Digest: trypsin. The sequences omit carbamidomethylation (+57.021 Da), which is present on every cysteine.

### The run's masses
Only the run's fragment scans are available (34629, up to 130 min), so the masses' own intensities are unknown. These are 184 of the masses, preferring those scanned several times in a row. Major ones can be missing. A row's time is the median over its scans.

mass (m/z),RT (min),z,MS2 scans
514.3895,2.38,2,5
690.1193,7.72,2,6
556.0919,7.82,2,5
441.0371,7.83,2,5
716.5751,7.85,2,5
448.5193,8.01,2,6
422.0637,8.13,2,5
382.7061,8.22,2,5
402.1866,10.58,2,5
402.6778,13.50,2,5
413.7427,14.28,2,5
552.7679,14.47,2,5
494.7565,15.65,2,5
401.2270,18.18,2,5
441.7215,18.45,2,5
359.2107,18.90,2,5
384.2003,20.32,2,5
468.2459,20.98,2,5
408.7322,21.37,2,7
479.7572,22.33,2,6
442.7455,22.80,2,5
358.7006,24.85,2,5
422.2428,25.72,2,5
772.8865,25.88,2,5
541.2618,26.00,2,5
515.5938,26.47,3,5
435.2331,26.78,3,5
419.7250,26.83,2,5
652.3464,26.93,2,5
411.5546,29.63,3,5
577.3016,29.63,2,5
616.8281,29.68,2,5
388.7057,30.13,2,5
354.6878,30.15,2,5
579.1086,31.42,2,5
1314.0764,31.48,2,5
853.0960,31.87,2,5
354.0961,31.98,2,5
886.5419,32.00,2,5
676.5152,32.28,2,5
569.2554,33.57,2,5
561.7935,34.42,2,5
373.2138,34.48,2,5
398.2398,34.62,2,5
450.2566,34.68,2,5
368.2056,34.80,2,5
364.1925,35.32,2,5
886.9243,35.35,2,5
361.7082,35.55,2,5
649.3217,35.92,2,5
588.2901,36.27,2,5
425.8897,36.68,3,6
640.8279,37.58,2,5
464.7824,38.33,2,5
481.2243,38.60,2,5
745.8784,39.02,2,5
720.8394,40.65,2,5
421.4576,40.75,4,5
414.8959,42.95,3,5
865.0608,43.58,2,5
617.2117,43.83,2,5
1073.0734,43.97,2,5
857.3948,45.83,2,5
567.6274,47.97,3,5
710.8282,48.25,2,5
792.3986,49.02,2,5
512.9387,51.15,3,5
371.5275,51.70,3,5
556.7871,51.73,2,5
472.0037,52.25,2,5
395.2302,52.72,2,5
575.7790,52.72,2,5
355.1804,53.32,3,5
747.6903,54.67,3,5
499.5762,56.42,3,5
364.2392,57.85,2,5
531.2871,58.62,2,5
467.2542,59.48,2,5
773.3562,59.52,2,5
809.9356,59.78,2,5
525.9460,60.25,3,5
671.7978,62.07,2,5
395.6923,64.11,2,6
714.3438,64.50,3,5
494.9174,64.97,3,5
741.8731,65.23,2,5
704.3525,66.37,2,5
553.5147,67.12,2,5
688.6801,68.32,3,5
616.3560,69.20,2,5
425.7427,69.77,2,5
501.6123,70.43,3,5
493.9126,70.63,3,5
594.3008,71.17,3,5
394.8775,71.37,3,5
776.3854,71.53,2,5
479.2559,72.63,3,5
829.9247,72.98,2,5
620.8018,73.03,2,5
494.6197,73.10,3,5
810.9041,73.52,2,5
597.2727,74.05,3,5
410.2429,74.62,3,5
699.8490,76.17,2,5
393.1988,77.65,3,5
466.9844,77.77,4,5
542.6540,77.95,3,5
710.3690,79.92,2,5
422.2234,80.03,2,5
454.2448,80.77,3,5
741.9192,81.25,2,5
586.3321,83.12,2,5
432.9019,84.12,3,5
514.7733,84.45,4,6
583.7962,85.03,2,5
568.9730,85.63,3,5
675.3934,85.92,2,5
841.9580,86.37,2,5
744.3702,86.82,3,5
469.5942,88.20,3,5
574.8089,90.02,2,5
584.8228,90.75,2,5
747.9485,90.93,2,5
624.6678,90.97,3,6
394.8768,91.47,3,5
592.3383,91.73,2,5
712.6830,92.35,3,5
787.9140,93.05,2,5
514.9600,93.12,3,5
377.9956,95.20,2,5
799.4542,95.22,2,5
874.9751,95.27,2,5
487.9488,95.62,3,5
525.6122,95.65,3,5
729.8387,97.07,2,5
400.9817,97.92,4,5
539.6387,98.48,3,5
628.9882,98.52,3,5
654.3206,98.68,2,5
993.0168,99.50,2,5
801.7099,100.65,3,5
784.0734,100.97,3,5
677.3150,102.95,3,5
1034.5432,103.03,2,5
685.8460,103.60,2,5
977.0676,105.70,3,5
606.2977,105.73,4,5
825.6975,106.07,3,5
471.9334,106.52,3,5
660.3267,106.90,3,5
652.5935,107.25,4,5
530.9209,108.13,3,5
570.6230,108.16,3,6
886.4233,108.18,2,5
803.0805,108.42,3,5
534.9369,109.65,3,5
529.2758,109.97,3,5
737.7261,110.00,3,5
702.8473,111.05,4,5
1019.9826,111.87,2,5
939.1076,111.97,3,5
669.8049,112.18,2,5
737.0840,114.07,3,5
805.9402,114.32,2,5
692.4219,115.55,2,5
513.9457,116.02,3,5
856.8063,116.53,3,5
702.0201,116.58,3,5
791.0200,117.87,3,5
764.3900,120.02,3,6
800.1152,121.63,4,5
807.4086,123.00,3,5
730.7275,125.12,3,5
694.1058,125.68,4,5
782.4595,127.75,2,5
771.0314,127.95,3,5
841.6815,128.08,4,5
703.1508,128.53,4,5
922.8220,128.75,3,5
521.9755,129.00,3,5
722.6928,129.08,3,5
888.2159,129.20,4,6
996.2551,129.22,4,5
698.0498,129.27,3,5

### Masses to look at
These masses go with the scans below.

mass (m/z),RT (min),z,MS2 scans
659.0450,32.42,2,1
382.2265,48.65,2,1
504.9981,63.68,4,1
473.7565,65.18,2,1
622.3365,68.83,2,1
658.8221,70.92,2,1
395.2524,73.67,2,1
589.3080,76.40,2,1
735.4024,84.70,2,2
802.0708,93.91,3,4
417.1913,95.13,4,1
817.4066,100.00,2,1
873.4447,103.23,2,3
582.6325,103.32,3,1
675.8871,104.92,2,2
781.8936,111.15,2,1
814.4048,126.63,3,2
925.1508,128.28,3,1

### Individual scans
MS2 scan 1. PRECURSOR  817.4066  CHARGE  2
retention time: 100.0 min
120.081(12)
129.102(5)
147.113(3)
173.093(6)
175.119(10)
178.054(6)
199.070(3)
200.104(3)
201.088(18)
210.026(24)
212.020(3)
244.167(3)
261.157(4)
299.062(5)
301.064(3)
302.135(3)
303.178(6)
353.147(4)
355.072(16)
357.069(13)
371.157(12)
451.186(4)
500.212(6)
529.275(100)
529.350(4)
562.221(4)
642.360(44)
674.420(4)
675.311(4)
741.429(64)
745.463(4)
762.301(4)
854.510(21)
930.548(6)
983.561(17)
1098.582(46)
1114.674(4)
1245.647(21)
Identified fragments: 175.119 (y1 +R), 303.178 (y3 +GA), 529.275 (y5 +PE), 642.360 (y6 +I), 741.429 (y7 +V), 854.510 (y8 +I), 983.561 (y9 +E), 1098.582 (y10 +D), 1245.647 (y11 +F), 201.088 (b2 +AE), 371.157 (b4-H2O), 762.301 (b7-H2O), 173.093 (a2), 451.186 (int STFD), 120.081 (F immonium)
ID: AESTFDEIVIPEGAR
Certainty: 99%
Close rivals: none

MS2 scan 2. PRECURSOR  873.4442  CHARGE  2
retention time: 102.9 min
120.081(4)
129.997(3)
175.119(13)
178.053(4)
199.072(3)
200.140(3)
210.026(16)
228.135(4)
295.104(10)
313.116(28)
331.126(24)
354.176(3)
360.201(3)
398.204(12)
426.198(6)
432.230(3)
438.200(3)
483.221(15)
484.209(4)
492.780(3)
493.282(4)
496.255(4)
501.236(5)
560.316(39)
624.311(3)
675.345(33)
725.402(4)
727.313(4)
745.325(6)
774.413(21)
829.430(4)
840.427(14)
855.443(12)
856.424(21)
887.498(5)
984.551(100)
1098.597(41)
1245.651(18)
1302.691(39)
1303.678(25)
Identified fragments: 175.119 (y1 +R), 560.316 (y5), 675.345 (y6 +D), 774.413 (y7 +V), 887.498 (y8 +I), 984.551 (y9 +P), 492.780 (y9²⁺), 1098.597 (y10 +N), 1245.651 (y11 +F), 1302.691 (y12 +G), 331.126 (b3 +ESN), 501.236 (b5 +LG), 199.072 (b2-H2O), 313.116 (b3-H2O), 426.198 (b4-H2O), 483.221 (b5-H2O), 484.209 (b5-NH3), 745.325 (b7-NH3), 200.140 (int NL-CO), 228.135 (int NL), 120.081 (F immonium), 493.282 (y9²⁺ isotope)
ID: ESNLGFNPIVDGTNLR
Certainty: 99%
Close rivals: none

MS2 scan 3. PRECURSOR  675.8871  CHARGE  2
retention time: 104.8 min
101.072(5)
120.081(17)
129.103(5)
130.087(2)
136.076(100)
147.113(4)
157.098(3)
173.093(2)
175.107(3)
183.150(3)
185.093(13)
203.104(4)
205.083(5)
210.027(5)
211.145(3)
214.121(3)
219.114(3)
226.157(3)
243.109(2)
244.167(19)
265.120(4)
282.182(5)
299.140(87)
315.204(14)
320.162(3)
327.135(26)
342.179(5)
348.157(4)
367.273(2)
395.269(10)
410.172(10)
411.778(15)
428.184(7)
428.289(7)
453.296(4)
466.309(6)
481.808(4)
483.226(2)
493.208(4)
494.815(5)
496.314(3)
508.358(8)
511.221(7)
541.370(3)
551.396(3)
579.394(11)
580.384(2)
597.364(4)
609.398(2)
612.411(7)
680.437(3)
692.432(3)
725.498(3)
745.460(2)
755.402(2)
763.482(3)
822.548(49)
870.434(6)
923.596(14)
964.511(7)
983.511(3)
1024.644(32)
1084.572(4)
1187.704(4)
Identified fragments: 147.113 (y1 +K), 244.167 (y2 +P), 315.204 (y3 +A), 428.289 (y4 +I), 541.370 (y5 +L), 612.411 (y6 +A), 725.498 (y7 +L), 822.548 (y8 +P), 411.778 (y8²⁺), 923.596 (y9 +T), 1024.644 (y10 +T), 1187.704 (y11 +Y), 327.135 (b2 +YY), 428.184 (b3 +T), 129.103 (y1-H2O), 130.087 (y1-NH3), 226.157 (y2-H2O), 453.296 (y9-H2O²⁺), 410.172 (b3-H2O), 511.221 (b4-H2O), 299.140 (a2), 175.107 (int TT-CO), 183.150 (int PL-CO), 185.093 (int TT-H2O), 203.104 (int TT), 211.145 (int PL), 265.120 (int YT), 282.182 (int PLA), 395.269 (int PLAL), 136.076 (Y immonium)
ID: YYTTPLALIAPK
Certainty: 99%
Close rivals: none

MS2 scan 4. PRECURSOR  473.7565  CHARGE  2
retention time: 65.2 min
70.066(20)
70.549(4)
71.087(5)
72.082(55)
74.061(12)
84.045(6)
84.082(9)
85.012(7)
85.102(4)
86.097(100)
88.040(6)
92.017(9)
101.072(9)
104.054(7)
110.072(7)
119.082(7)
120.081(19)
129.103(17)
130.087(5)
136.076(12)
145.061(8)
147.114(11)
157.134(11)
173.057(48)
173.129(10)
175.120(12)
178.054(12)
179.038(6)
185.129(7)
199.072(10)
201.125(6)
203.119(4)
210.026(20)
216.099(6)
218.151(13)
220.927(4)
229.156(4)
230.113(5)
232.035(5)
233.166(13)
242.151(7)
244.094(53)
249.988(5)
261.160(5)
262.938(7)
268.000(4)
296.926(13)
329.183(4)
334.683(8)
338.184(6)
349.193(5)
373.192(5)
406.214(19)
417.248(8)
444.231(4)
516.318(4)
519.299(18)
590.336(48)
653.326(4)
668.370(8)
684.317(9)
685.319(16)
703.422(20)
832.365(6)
Identified fragments: 147.114 (y1 +K), 218.151 (y2 +A), 349.193 (y3 +M), 406.214 (y4 +G), 519.299 (y5 +I), 590.336 (y6 +A), 703.422 (y7 +I), 173.057 (b2 +DG), 244.094 (b3 +A), 129.103 (y1-H2O), 130.087 (y1-NH3), 201.125 (y2-NH3), 88.040 (a1), 145.061 (a2), 216.099 (a3), 157.134 (int AI-CO), 185.129 (int AI), 242.151 (int GAI), 373.192 (int AIGM), 84.082 (K-NH3 immonium), 86.097 (L/I immonium), 104.054 (M immonium)
ID: DGAIAIGMAK
Certainty: 99%
Close rivals: none

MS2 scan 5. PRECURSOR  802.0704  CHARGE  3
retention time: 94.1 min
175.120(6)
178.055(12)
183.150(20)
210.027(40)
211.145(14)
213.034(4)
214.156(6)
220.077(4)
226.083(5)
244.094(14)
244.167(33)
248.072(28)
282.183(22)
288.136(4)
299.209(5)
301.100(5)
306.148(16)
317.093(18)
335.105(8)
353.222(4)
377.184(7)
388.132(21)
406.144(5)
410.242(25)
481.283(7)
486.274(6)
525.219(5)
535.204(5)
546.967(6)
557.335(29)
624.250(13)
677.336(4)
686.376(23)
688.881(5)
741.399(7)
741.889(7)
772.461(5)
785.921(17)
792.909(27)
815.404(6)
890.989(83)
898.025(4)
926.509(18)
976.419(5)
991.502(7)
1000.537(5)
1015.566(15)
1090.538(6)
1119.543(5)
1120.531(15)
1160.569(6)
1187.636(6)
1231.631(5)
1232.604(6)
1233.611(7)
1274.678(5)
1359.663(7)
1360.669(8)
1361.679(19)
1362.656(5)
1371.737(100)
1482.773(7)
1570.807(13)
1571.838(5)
Identified fragments: 557.335 (y5), 772.461 (y7 +SK), 1015.566 (y9 +GW), 1274.678 (y12 +STA), 1371.737 (y13 +P), 686.376 (y13²⁺), 785.921 (y15²⁺ +AQ), 890.989 (y17²⁺ +PI), 926.509 (y18²⁺ +A), 248.072 (b2 +SC), 335.105 (b3 +S), 406.144 (b4 +A), 624.250 (b6 +FA), 1482.773 (y14-NH3), 741.399 (y14-H2O²⁺), 741.889 (y14-NH3²⁺), 317.093 (b3-H2O), 388.132 (b4-H2O), 535.204 (b5-H2O), 220.077 (a2), 183.150 (int PI-CO), 211.145 (int PI), 282.183 (int API), 288.136 (int SAF-H2O), 306.148 (int SAF), 353.222 (int APIA), 377.184 (int SAFA), 410.242 (int PIAQ)
ID: SCSAFAPIAQPSTAGWSKPALEK
Certainty: 99%
Close rivals: none

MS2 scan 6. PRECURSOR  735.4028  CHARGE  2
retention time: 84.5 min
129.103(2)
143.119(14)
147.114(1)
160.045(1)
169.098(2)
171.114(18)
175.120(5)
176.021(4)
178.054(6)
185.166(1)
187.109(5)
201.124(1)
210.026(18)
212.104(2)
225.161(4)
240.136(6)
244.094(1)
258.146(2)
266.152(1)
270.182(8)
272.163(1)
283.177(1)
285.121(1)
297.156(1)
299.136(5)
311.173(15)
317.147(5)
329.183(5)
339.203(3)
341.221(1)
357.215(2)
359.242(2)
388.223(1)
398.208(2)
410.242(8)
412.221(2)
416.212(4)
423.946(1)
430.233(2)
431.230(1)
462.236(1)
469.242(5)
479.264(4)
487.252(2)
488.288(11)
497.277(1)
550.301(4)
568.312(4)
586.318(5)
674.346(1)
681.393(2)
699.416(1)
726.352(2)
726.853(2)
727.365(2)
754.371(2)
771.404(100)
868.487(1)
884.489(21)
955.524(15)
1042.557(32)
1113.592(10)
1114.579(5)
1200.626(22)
Identified fragments: 175.120 (y1 +R), 359.242 (y3 +LA), 488.288 (y4 +E), 674.346 (y6 +AD), 771.404 (y7 +P), 884.489 (y8 +I), 955.524 (y9 +A), 1042.557 (y10 +S), 1113.592 (y11 +A), 1200.626 (y12 +S), 171.114 (b2 +GI), 270.182 (b3 +V), 357.215 (b4 +S), 586.318 (b7 +ASA), 754.371 (y7-NH3), 339.203 (b4-H2O), 410.242 (b5-H2O), 497.277 (b6-H2O), 568.312 (b7-H2O), 681.393 (b8-H2O), 143.119 (a2), 169.098 (int PA), 187.109 (int VS), 240.136 (int VSA-H2O), 258.146 (int VSA), 272.163 (int SAI), 317.147 (int SASA)
ID: GIVSASAIPADELAR
Certainty: 99%
Close rivals: none

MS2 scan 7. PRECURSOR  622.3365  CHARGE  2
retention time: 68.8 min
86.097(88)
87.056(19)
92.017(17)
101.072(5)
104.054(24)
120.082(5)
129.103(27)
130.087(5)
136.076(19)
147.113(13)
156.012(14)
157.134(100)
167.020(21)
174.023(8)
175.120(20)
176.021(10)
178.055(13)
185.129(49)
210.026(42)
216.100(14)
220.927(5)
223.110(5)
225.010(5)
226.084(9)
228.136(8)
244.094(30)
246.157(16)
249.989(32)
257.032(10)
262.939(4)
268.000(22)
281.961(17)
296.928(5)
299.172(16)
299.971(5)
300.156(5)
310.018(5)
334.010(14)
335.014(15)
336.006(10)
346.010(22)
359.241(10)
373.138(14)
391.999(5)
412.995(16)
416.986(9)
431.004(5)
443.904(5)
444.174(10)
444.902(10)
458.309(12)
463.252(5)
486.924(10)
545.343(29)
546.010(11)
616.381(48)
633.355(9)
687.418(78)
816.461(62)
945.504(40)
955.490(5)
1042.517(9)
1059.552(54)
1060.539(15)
Identified fragments: 175.120 (y1 +R), 246.157 (y2 +A), 359.241 (y3 +I), 458.309 (y4 +V), 545.343 (y5 +S), 616.381 (y6 +A), 687.418 (y7 +A), 816.461 (y8 +E), 945.504 (y9 +E), 1059.552 (y10 +N), 185.129 (b2 +AL), 299.172 (b3 +N), 1042.517 (y10-NH3), 157.134 (a2), 216.100 (int NE-CO), 226.084 (int NE-H2O), 228.136 (int LN), 244.094 (int NE), 373.138 (int NEE), 444.174 (int NEEA), 86.097 (L/I immonium), 87.056 (N immonium)
ID: ALNEEAASVIAR
Certainty: 99%
Close rivals: none

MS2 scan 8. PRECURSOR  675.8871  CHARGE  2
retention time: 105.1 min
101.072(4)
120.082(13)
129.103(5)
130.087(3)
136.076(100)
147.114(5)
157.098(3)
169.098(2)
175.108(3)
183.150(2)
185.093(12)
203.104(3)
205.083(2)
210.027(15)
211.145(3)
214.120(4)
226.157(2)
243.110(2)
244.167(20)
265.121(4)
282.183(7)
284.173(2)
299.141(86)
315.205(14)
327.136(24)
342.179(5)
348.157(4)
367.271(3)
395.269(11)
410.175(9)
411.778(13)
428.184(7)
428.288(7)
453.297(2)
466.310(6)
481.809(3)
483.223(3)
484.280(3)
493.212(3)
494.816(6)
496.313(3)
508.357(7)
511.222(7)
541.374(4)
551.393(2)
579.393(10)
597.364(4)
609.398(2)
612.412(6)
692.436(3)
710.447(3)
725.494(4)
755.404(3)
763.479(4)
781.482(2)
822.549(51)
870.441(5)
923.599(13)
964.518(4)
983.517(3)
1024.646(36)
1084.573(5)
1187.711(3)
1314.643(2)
Same precursor as scan 3 and at about the same time. The peaks in common include scan 3's y5, y6, y7, y8, y8²⁺, y9, y10 and y11.
Identified fragments: 147.114 (y1 +K), 244.167 (y2 +P), 315.205 (y3 +A), 428.288 (y4 +I), 541.374 (y5 +L), 612.412 (y6 +A), 725.494 (y7 +L), 822.549 (y8 +P), 411.778 (y8²⁺), 923.599 (y9 +T), 1024.646 (y10 +T), 1187.711 (y11 +Y), 327.136 (b2 +YY), 428.184 (b3 +T), 129.103 (y1-H2O), 130.087 (y1-NH3), 226.157 (y2-H2O), 453.297 (y9-H2O²⁺), 410.175 (b3-H2O), 511.222 (b4-H2O), 299.141 (a2), 169.098 (int AP), 175.108 (int TT-CO), 183.150 (int PL-CO), 185.093 (int TT-H2O), 203.104 (int TT), 211.145 (int PL), 265.121 (int YT), 282.183 (int PLA), 395.269 (int PLAL), 579.393 (int PLALIA), 136.076 (Y immonium)
ID: YYTTPLALIAPK
Certainty: 99%
Close rivals: none

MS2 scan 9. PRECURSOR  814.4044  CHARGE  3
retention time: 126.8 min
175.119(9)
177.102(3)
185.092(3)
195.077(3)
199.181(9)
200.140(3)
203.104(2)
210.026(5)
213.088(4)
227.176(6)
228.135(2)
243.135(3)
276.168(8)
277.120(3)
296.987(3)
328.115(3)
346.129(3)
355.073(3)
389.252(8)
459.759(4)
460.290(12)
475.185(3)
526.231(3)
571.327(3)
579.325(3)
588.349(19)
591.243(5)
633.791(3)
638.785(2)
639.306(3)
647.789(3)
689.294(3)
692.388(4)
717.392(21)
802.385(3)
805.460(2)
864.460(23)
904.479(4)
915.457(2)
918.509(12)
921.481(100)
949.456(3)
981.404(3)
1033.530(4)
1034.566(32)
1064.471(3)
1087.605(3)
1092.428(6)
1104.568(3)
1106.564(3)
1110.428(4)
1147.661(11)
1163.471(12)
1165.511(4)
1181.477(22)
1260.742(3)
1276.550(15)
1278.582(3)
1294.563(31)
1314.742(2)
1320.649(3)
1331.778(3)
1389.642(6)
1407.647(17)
Identified fragments: 175.119 (y1 +R), 276.168 (y2 +T), 389.252 (y3 +L), 460.290 (y4 +A), 588.349 (y5 +Q), 717.392 (y6 +E), 864.460 (y7 +F), 921.481 (y8 +G), 1034.566 (y9 +L), 1147.661 (y10 +L), 1260.742 (y11 +L), 1331.778 (y12 +A), 346.129 (b3 +ETD), 981.404 (b8), 1181.477 (b10 +EA), 591.243 (b10²⁺), 1294.563 (b11 +L), 647.789 (b11²⁺), 1407.647 (b12 +L), 571.327 (y5-NH3), 1314.742 (y12-NH3), 213.088 (b2-H2O), 328.115 (b3-H2O), 475.185 (b4-H2O), 1092.428 (b9-H2O), 1163.471 (b10-H2O), 1276.550 (b11-H2O), 638.785 (b11-H2O²⁺), 1389.642 (b12-H2O), 203.104 (a2), 199.181 (int LL-CO), 227.176 (int LL), 277.120 (int FE)
ID: ETDFYTSHEALLLGFEQALTR
Certainty: 99%
Close rivals: none

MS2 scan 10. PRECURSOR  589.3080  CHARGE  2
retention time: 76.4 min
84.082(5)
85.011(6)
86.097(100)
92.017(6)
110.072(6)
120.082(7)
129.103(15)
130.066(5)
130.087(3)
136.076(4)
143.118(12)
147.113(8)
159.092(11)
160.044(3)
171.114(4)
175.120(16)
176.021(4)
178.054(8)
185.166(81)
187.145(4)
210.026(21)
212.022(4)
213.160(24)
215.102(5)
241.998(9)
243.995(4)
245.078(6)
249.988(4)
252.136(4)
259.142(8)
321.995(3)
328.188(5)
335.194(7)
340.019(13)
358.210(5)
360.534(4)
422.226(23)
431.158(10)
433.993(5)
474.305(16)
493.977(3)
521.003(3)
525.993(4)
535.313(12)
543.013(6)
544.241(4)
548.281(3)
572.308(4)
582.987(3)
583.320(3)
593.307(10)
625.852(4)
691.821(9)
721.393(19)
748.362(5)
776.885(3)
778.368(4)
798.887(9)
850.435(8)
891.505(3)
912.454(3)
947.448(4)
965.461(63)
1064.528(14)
Identified fragments: 147.113 (y1 +K), 335.194 (y3 +ST), 422.226 (y4 +S), 535.313 (y5 +I), 721.393 (y6 +W), 850.435 (y7 +E), 965.461 (y8 +D), 1064.528 (y9 +V), 213.160 (b2 +IV), 328.188 (b3 +D), 129.103 (y1-H2O), 130.087 (y1-NH3), 947.448 (y8-H2O), 912.454 (b8-H2O), 185.166 (a2), 215.102 (int VD), 245.078 (int DE), 431.158 (int DEW), 544.241 (int DEWI), 84.082 (K-NH3 immonium), 86.097 (L/I immonium), 159.092 (W immonium)
ID: IVDEWISSTK
Certainty: 99%
Close rivals: none

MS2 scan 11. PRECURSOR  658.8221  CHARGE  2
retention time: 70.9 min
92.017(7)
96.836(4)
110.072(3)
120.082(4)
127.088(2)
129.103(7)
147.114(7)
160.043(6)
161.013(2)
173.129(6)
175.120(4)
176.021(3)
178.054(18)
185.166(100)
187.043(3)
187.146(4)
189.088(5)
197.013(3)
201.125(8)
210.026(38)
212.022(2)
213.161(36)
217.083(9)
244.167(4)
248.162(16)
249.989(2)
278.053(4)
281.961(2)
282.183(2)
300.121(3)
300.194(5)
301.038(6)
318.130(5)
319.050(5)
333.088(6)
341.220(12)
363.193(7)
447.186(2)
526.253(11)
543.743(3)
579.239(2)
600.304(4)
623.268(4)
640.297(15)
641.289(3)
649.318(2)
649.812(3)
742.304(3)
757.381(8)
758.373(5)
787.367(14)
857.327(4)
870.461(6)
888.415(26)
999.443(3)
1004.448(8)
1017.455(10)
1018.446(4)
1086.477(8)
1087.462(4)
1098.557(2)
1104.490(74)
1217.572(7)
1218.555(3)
Identified fragments: 147.114 (y1 +K), 248.162 (y2 +T), 363.193 (y3 +D), 526.253 (y4 +Y), 640.297 (y5 +N), 787.367 (y6 +F), 888.415 (y7 +T), 1017.455 (y8 +E), 1104.490 (y9 +S), 1217.572 (y10 +L), 213.161 (b2 +VL), 300.194 (b3 +S), 129.103 (y1-H2O), 623.268 (y5-NH3), 999.443 (y8-H2O), 1086.477 (y9-H2O), 1087.462 (y9-NH3), 543.743 (y9-H2O²⁺), 282.183 (b3-H2O), 185.166 (a2), 173.129 (int LS-CO), 189.088 (int SE-CO), 201.125 (int LS), 217.083 (int SE), 300.121 (int SET-H2O), 318.130 (int SET), 120.082 (F immonium)
ID: VLSETFNYDTK
Certainty: 99%
Close rivals: none

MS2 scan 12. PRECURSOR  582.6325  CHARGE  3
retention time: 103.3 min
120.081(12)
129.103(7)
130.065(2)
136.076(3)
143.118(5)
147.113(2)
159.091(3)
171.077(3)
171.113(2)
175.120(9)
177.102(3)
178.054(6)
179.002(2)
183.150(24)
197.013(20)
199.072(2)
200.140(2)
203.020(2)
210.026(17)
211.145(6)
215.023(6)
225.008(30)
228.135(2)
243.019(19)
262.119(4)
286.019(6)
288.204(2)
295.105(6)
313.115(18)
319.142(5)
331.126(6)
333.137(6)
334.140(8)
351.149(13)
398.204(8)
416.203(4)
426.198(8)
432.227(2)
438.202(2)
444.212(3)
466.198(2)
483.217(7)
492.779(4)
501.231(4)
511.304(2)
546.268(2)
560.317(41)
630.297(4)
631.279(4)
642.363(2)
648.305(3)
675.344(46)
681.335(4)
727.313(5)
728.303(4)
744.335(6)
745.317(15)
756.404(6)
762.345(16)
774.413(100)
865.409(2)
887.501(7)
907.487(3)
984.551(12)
The same neutral mass as scan 2, in a different charge state and at about the same time. The peaks in common include that scan's b5, y1, y5, y6, y7, y8, y9 and y9²⁺.
Identified fragments: 175.120 (y1 +R), 288.204 (y2 +L), 560.317 (y5 +GTN), 675.344 (y6 +D), 774.413 (y7 +V), 887.501 (y8 +I), 984.551 (y9 +P), 492.779 (y9²⁺), 331.126 (b3 +ESN), 444.212 (b4 +L), 501.231 (b5 +G), 648.305 (b6 +F), 762.345 (b7 +N), 756.404 (y7-H2O), 199.072 (b2-H2O), 313.115 (b3-H2O), 426.198 (b4-H2O), 483.217 (b5-H2O), 630.297 (b6-H2O), 631.279 (b6-NH3), 744.335 (b7-H2O), 745.317 (b7-NH3), 143.118 (int LG-CO), 171.113 (int LG), 183.150 (int PI-CO), 200.140 (int NL-CO), 211.145 (int PI), 228.135 (int NL), 262.119 (int FN), 319.142 (int GFN), 432.227 (int NLGF), 120.081 (F immonium)
ID: ESNLGFNPIVDGTNLR
Certainty: 99%
Close rivals: none

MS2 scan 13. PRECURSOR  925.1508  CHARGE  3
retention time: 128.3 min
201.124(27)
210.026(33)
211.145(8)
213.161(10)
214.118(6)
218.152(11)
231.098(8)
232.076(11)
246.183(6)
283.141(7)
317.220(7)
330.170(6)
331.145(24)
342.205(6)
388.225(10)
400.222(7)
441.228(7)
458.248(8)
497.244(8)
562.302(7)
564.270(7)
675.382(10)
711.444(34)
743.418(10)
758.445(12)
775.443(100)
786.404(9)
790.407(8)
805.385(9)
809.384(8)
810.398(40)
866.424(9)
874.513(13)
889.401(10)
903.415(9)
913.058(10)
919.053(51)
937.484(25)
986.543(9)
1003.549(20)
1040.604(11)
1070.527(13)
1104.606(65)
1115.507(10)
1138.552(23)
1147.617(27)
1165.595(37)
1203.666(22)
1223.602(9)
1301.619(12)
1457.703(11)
Identified fragments: 218.152 (y2 +AK), 317.220 (y3 +V), 775.443 (y7), 388.225 (y7²⁺), 874.513 (y8 +V), 1003.549 (y9 +E), 1104.606 (y10 +T), 1203.666 (y11 +V), 564.270 (b5), 1138.552 (b10), 1301.619 (b11 +Y), 1457.703 (b13 +VG), 201.124 (y2-NH3), 711.444 (y7-CH4SO), 1040.604 (y10-CH4SO), 1147.617 (y21-NH3²⁺), 213.161 (int LV), 231.098 (int TE), 330.170 (int DTL), 400.222 (int TLNA)
ID: LAYDTLNAFEYVGLVTEVPM[+15.9949]TIVAK
Certainty: 90%
Close rivals: none

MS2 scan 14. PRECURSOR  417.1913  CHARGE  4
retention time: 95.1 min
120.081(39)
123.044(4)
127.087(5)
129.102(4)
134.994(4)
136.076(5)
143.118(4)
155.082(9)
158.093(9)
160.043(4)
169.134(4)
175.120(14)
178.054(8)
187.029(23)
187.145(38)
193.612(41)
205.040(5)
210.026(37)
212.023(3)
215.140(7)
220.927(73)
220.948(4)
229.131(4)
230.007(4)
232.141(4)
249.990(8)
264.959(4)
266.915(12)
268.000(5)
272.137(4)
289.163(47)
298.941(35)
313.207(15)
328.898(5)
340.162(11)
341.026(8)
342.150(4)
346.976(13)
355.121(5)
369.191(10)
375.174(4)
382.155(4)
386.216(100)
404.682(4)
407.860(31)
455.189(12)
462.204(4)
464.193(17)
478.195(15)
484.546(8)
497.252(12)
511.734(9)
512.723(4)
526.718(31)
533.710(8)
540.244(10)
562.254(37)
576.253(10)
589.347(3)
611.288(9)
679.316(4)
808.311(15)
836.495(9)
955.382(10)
Identified fragments: -
ID: unidentified

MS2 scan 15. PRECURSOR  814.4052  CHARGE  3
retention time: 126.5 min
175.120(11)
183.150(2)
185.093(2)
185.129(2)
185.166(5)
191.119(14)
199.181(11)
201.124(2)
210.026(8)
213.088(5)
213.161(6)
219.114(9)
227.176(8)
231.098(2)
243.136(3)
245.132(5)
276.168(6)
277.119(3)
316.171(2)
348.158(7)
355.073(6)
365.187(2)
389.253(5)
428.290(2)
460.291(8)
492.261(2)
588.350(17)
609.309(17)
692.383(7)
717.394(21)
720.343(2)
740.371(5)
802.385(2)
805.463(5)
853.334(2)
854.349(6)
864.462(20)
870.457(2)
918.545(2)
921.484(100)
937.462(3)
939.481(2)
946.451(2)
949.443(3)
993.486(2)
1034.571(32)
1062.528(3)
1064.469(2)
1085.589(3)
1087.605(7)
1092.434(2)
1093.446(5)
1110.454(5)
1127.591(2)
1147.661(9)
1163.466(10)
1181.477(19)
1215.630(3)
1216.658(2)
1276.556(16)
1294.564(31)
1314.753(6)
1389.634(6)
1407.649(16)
The same precursor as scan 9 and at about the same time. The peaks in common include scan 9's y3, y4, y5, y6, y7, y8, y9 and y10.
Identified fragments: 175.120 (y1 +R), 276.168 (y2 +T), 389.253 (y3 +L), 460.291 (y4 +A), 588.350 (y5 +Q), 717.394 (y6 +E), 864.462 (y7 +F), 921.484 (y8 +G), 1034.571 (y9 +L), 1147.661 (y10 +L), 231.098 (b2 +ET), 1110.454 (b9), 1181.477 (b10 +A), 1294.564 (b11 +L), 1407.649 (b12 +L), 1314.753 (y12-NH3), 213.088 (b2-H2O), 1092.434 (b9-H2O), 1163.466 (b10-H2O), 1276.556 (b11-H2O), 1389.634 (b12-H2O), 185.129 (int AL), 199.181 (int LL-CO), 227.176 (int LL), 277.119 (int FE)
ID: ETDFYTSHEALLLGFEQALTR
Certainty: 99%
Close rivals: none

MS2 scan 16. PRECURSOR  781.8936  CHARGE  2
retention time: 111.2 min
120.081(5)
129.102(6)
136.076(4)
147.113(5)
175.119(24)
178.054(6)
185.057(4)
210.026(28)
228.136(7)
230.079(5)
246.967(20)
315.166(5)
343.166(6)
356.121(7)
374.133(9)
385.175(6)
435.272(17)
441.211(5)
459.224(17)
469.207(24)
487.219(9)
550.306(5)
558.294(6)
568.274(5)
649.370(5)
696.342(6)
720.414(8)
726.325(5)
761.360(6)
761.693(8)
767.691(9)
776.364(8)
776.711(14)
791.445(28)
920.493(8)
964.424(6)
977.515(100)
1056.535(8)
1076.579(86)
Identified fragments: 175.119 (y1 +R), 435.272 (y3 +FI), 550.306 (y4 +D), 649.370 (y5 +V), 720.414 (y6 +A), 791.445 (y7 +A), 920.493 (y8 +E), 977.515 (y9 +G), 1076.579 (y10 +V), 374.133 (b5), 487.219 (b6 +I), 356.121 (b5-H2O), 469.207 (b6-H2O), 568.274 (b7-H2O), 459.224 (a6), 228.136 (int GGI), 230.079 (int DGG), 343.166 (int DGGI), 120.081 (F immonium)
ID: GSDGGIVGEAAVDFIR
Certainty: 99%
Close rivals: none

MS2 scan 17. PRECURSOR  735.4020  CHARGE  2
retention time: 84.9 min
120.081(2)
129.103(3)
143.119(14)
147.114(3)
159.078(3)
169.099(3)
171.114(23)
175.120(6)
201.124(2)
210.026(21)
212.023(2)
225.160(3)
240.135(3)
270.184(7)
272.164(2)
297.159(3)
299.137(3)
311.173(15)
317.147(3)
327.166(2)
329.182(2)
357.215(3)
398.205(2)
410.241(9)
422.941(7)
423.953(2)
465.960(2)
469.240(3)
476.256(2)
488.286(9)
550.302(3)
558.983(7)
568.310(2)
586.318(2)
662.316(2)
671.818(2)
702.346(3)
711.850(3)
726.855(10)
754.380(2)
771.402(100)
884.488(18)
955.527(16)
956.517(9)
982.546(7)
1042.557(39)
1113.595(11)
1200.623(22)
The same precursor as scan 6 and at about the same time. Shared peaks include scan 6's y1, y4, y7, y8, y9, y10, y11 and y12.
Identified fragments: 175.120 (y1 +R), 488.286 (y4 +ELA), 771.402 (y7 +PAD), 884.488 (y8 +I), 955.527 (y9 +A), 1042.557 (y10 +S), 1113.595 (y11 +A), 1200.623 (y12 +S), 171.114 (b2 +GI), 270.184 (b3 +V), 357.215 (b4 +S), 586.318 (b7 +ASA), 754.380 (y7-NH3), 410.241 (b5-H2O), 568.310 (b7-H2O), 143.119 (a2), 159.078 (int SA), 169.099 (int PA), 272.164 (int SAI), 317.147 (int SASA)
ID: GIVSASAIPADELAR
Certainty: 99%
Close rivals: none

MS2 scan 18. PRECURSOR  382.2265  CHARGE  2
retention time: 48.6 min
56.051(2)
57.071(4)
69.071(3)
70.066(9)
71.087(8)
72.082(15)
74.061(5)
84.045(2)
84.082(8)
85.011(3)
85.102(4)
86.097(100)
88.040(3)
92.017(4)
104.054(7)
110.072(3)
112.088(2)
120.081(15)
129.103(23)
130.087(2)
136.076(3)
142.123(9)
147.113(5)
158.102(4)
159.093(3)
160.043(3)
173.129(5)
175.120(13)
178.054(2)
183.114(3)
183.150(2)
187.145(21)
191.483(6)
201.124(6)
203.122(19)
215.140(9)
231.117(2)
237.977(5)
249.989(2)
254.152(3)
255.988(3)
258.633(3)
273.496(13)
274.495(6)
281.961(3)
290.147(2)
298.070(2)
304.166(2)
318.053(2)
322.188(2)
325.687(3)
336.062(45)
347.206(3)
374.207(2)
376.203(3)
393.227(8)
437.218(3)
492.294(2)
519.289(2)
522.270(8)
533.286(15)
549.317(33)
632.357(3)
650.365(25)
Identified fragments: 175.120 (y1 +R), 393.227 (y3 +FA), 492.294 (y4 +V), 549.317 (y5 +G), 650.365 (y6 +T), 325.687 (y6²⁺), 215.140 (b2 +IT), 376.203 (y3-NH3), 632.357 (y6-H2O), 254.152 (b3-H2O), 187.145 (a2), 304.166 (int GVF), 72.082 (V immonium), 74.061 (T immonium), 86.097 (L/I immonium), 112.088 (R-NH3 immonium), 120.081 (F immonium)
ID: ITGVFAR
Certainty: 99%
Close rivals: none

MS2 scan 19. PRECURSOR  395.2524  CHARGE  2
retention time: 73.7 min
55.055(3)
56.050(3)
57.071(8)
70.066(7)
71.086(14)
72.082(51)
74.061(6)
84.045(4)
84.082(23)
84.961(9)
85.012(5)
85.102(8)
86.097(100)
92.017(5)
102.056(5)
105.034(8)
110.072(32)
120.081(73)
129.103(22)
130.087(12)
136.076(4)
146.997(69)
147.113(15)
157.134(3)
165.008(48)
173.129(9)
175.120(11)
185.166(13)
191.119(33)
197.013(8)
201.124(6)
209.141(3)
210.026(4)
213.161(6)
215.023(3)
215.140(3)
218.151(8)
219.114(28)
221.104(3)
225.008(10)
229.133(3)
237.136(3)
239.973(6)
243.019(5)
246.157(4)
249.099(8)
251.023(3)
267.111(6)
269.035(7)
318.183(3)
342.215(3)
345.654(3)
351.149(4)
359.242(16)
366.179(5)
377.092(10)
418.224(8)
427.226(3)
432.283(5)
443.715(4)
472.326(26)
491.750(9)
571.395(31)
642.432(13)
Identified fragments: 175.120 (y1 +R), 246.157 (y2 +A), 359.242 (y3 +L), 472.326 (y4 +L), 571.395 (y5 +V), 642.432 (y6 +A), 219.114 (b2 +FA), 318.183 (b3 +V), 229.133 (y2-NH3), 342.215 (y3-NH3), 191.119 (a2), 185.166 (int VL-CO), 213.161 (int VL), 72.082 (V immonium), 86.097 (L/I immonium), 120.081 (F immonium)
ID: FAVLLAR
Certainty: 99%
Close rivals: none

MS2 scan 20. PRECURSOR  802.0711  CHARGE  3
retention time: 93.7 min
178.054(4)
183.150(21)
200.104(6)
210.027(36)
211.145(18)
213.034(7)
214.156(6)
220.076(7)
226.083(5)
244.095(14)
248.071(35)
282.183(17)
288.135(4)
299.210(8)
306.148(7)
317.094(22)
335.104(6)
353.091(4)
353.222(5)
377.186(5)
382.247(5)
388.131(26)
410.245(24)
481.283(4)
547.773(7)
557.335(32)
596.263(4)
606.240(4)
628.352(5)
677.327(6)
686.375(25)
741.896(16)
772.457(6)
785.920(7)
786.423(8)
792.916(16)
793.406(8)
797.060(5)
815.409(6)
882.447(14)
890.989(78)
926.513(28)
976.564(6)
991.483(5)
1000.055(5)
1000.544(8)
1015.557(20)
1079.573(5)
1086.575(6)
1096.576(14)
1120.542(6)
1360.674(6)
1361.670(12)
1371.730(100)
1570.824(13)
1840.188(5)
The same precursor as scan 5 and at about the same time. Recurring here: that scan's y5, y7, y9, y13, y13²⁺, y15²⁺, y17²⁺ and y18²⁺.
Identified fragments: 557.335 (y5), 772.457 (y7 +SK), 1015.557 (y9 +GW), 1086.575 (y10 +A), 1371.730 (y13 +PST), 686.375 (y13²⁺), 1570.824 (y15 +AQ), 785.920 (y15²⁺), 890.989 (y17²⁺ +PI), 926.513 (y18²⁺ +A), 1000.055 (y19²⁺ +F), 248.071 (b2 +SC), 335.104 (b3 +S), 741.896 (y14-NH3²⁺), 317.094 (b3-H2O), 388.131 (b4-H2O), 606.240 (b6-H2O), 1120.542 (b22-H2O²⁺), 220.076 (a2), 183.150 (int PI-CO), 200.104 (int AQ), 211.145 (int PI), 282.183 (int API), 288.135 (int SAF-H2O), 306.148 (int SAF), 353.222 (int APIA), 377.186 (int SAFA), 410.245 (int PIAQ), 786.423 (y15²⁺ isotope)
ID: SCSAFAPIAQPSTAGWSKPALEK
Certainty: 99%
Close rivals: none

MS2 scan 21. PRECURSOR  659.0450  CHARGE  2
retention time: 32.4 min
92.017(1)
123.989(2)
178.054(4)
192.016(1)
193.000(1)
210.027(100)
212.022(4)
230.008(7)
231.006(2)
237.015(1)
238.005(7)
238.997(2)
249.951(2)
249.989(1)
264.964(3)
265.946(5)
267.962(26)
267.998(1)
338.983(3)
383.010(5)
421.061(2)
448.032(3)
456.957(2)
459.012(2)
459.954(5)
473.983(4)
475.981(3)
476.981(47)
Identified fragments: -
ID: no reliable match

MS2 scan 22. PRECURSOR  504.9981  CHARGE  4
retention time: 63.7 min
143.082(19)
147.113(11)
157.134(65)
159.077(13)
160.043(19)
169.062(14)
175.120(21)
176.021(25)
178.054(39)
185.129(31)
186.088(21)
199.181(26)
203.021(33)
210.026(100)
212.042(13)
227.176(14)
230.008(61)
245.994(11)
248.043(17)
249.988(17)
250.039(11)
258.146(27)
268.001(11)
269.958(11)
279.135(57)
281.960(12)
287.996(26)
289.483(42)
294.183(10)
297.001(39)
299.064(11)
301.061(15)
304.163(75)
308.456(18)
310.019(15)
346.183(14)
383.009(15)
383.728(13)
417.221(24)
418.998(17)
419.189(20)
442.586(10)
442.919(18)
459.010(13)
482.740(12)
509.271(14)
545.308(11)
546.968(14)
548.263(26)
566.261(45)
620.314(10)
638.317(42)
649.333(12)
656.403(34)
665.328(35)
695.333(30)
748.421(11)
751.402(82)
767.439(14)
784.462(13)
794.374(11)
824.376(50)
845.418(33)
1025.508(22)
Identified fragments: 175.120 (y1 +R), 304.163 (y2 +E), 419.189 (y3 +D), 566.261 (y4 +F), 665.328 (y5 +V), 794.374 (y6 +E), 845.418 (y14²⁺), 143.082 (b2 +AA)
ID: AAGQPVRKDDNAEVFDER
Certainty: 90%
Close rivals: none

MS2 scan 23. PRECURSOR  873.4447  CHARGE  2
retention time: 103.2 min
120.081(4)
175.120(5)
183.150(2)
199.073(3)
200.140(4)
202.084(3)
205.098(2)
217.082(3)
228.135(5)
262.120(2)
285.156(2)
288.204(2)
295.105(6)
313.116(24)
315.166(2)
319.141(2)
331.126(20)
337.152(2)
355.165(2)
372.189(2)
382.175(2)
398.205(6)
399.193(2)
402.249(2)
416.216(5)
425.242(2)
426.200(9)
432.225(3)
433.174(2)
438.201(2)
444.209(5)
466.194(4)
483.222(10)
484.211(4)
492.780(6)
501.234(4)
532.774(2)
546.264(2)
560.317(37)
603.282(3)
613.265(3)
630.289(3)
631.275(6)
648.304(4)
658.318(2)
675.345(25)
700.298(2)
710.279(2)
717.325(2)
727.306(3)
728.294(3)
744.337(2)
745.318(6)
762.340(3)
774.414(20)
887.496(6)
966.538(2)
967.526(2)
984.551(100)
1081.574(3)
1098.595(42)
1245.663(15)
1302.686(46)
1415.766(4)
Same neutral mass as scan 12, at another charge and at about the same time. The peaks in common include that scan's y1, y2, y5, y6, y7, y8, y9 and y9²⁺.
Identified fragments: 175.120 (y1 +R), 288.204 (y2 +L), 402.249 (y3 +N), 560.317 (y5 +GT), 675.345 (y6 +D), 774.414 (y7 +V), 887.496 (y8 +I), 984.551 (y9 +P), 492.780 (y9²⁺), 1098.595 (y10 +N), 1245.663 (y11 +F), 1302.686 (y12 +G), 1415.766 (y13 +L), 217.082 (b2 +ES), 331.126 (b3 +N), 444.209 (b4 +L), 501.234 (b5 +G), 648.304 (b6 +F), 762.340 (b7 +N), 658.318 (y6-NH3), 966.538 (y9-H2O), 967.526 (y9-NH3), 1081.574 (y10-NH3), 199.073 (b2-H2O), 313.116 (b3-H2O), 426.200 (b4-H2O), 483.222 (b5-H2O), 484.211 (b5-NH3), 630.289 (b6-H2O), 631.275 (b6-NH3), 744.337 (b7-H2O), 745.318 (b7-NH3), 416.216 (a4), 200.140 (int NL-CO), 202.084 (int SN), 205.098 (int GF), 228.135 (int NL), 262.120 (int FN), 285.156 (int NLG), 315.166 (int SNL), 319.141 (int GFN), 372.189 (int SNLG), 425.242 (int PIVD), 432.225 (int NLGF), 120.081 (F immonium)
ID: ESNLGFNPIVDGTNLR
Certainty: 99%
Close rivals: none

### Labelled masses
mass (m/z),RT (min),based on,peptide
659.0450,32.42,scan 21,unknown
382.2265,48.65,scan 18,ITGVFAR
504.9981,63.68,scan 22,AAGQPVRKDDNAEVFDER
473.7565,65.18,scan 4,DGAIAIGMAK
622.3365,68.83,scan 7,ALNEEAASVIAR
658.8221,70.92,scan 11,VLSETFNYDTK
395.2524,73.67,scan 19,FAVLLAR
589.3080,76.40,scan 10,IVDEWISSTK
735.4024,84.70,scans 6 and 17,GIVSASAIPADELAR
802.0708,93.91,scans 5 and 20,SCSAFAPIAQPSTAGWSKPALEK
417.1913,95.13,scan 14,unknown
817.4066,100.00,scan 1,AESTFDEIVIPEGAR
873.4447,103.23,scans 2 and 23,ESNLGFNPIVDGTNLR
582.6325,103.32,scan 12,ESNLGFNPIVDGTNLR
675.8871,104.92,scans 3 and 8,YYTTPLALIAPK
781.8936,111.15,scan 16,GSDGGIVGEAAVDFIR
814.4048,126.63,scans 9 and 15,ETDFYTSHEALLLGFEQALTR
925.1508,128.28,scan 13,LAYDTLNAFEYVGLVTEVPM[+15.9949]TIVAK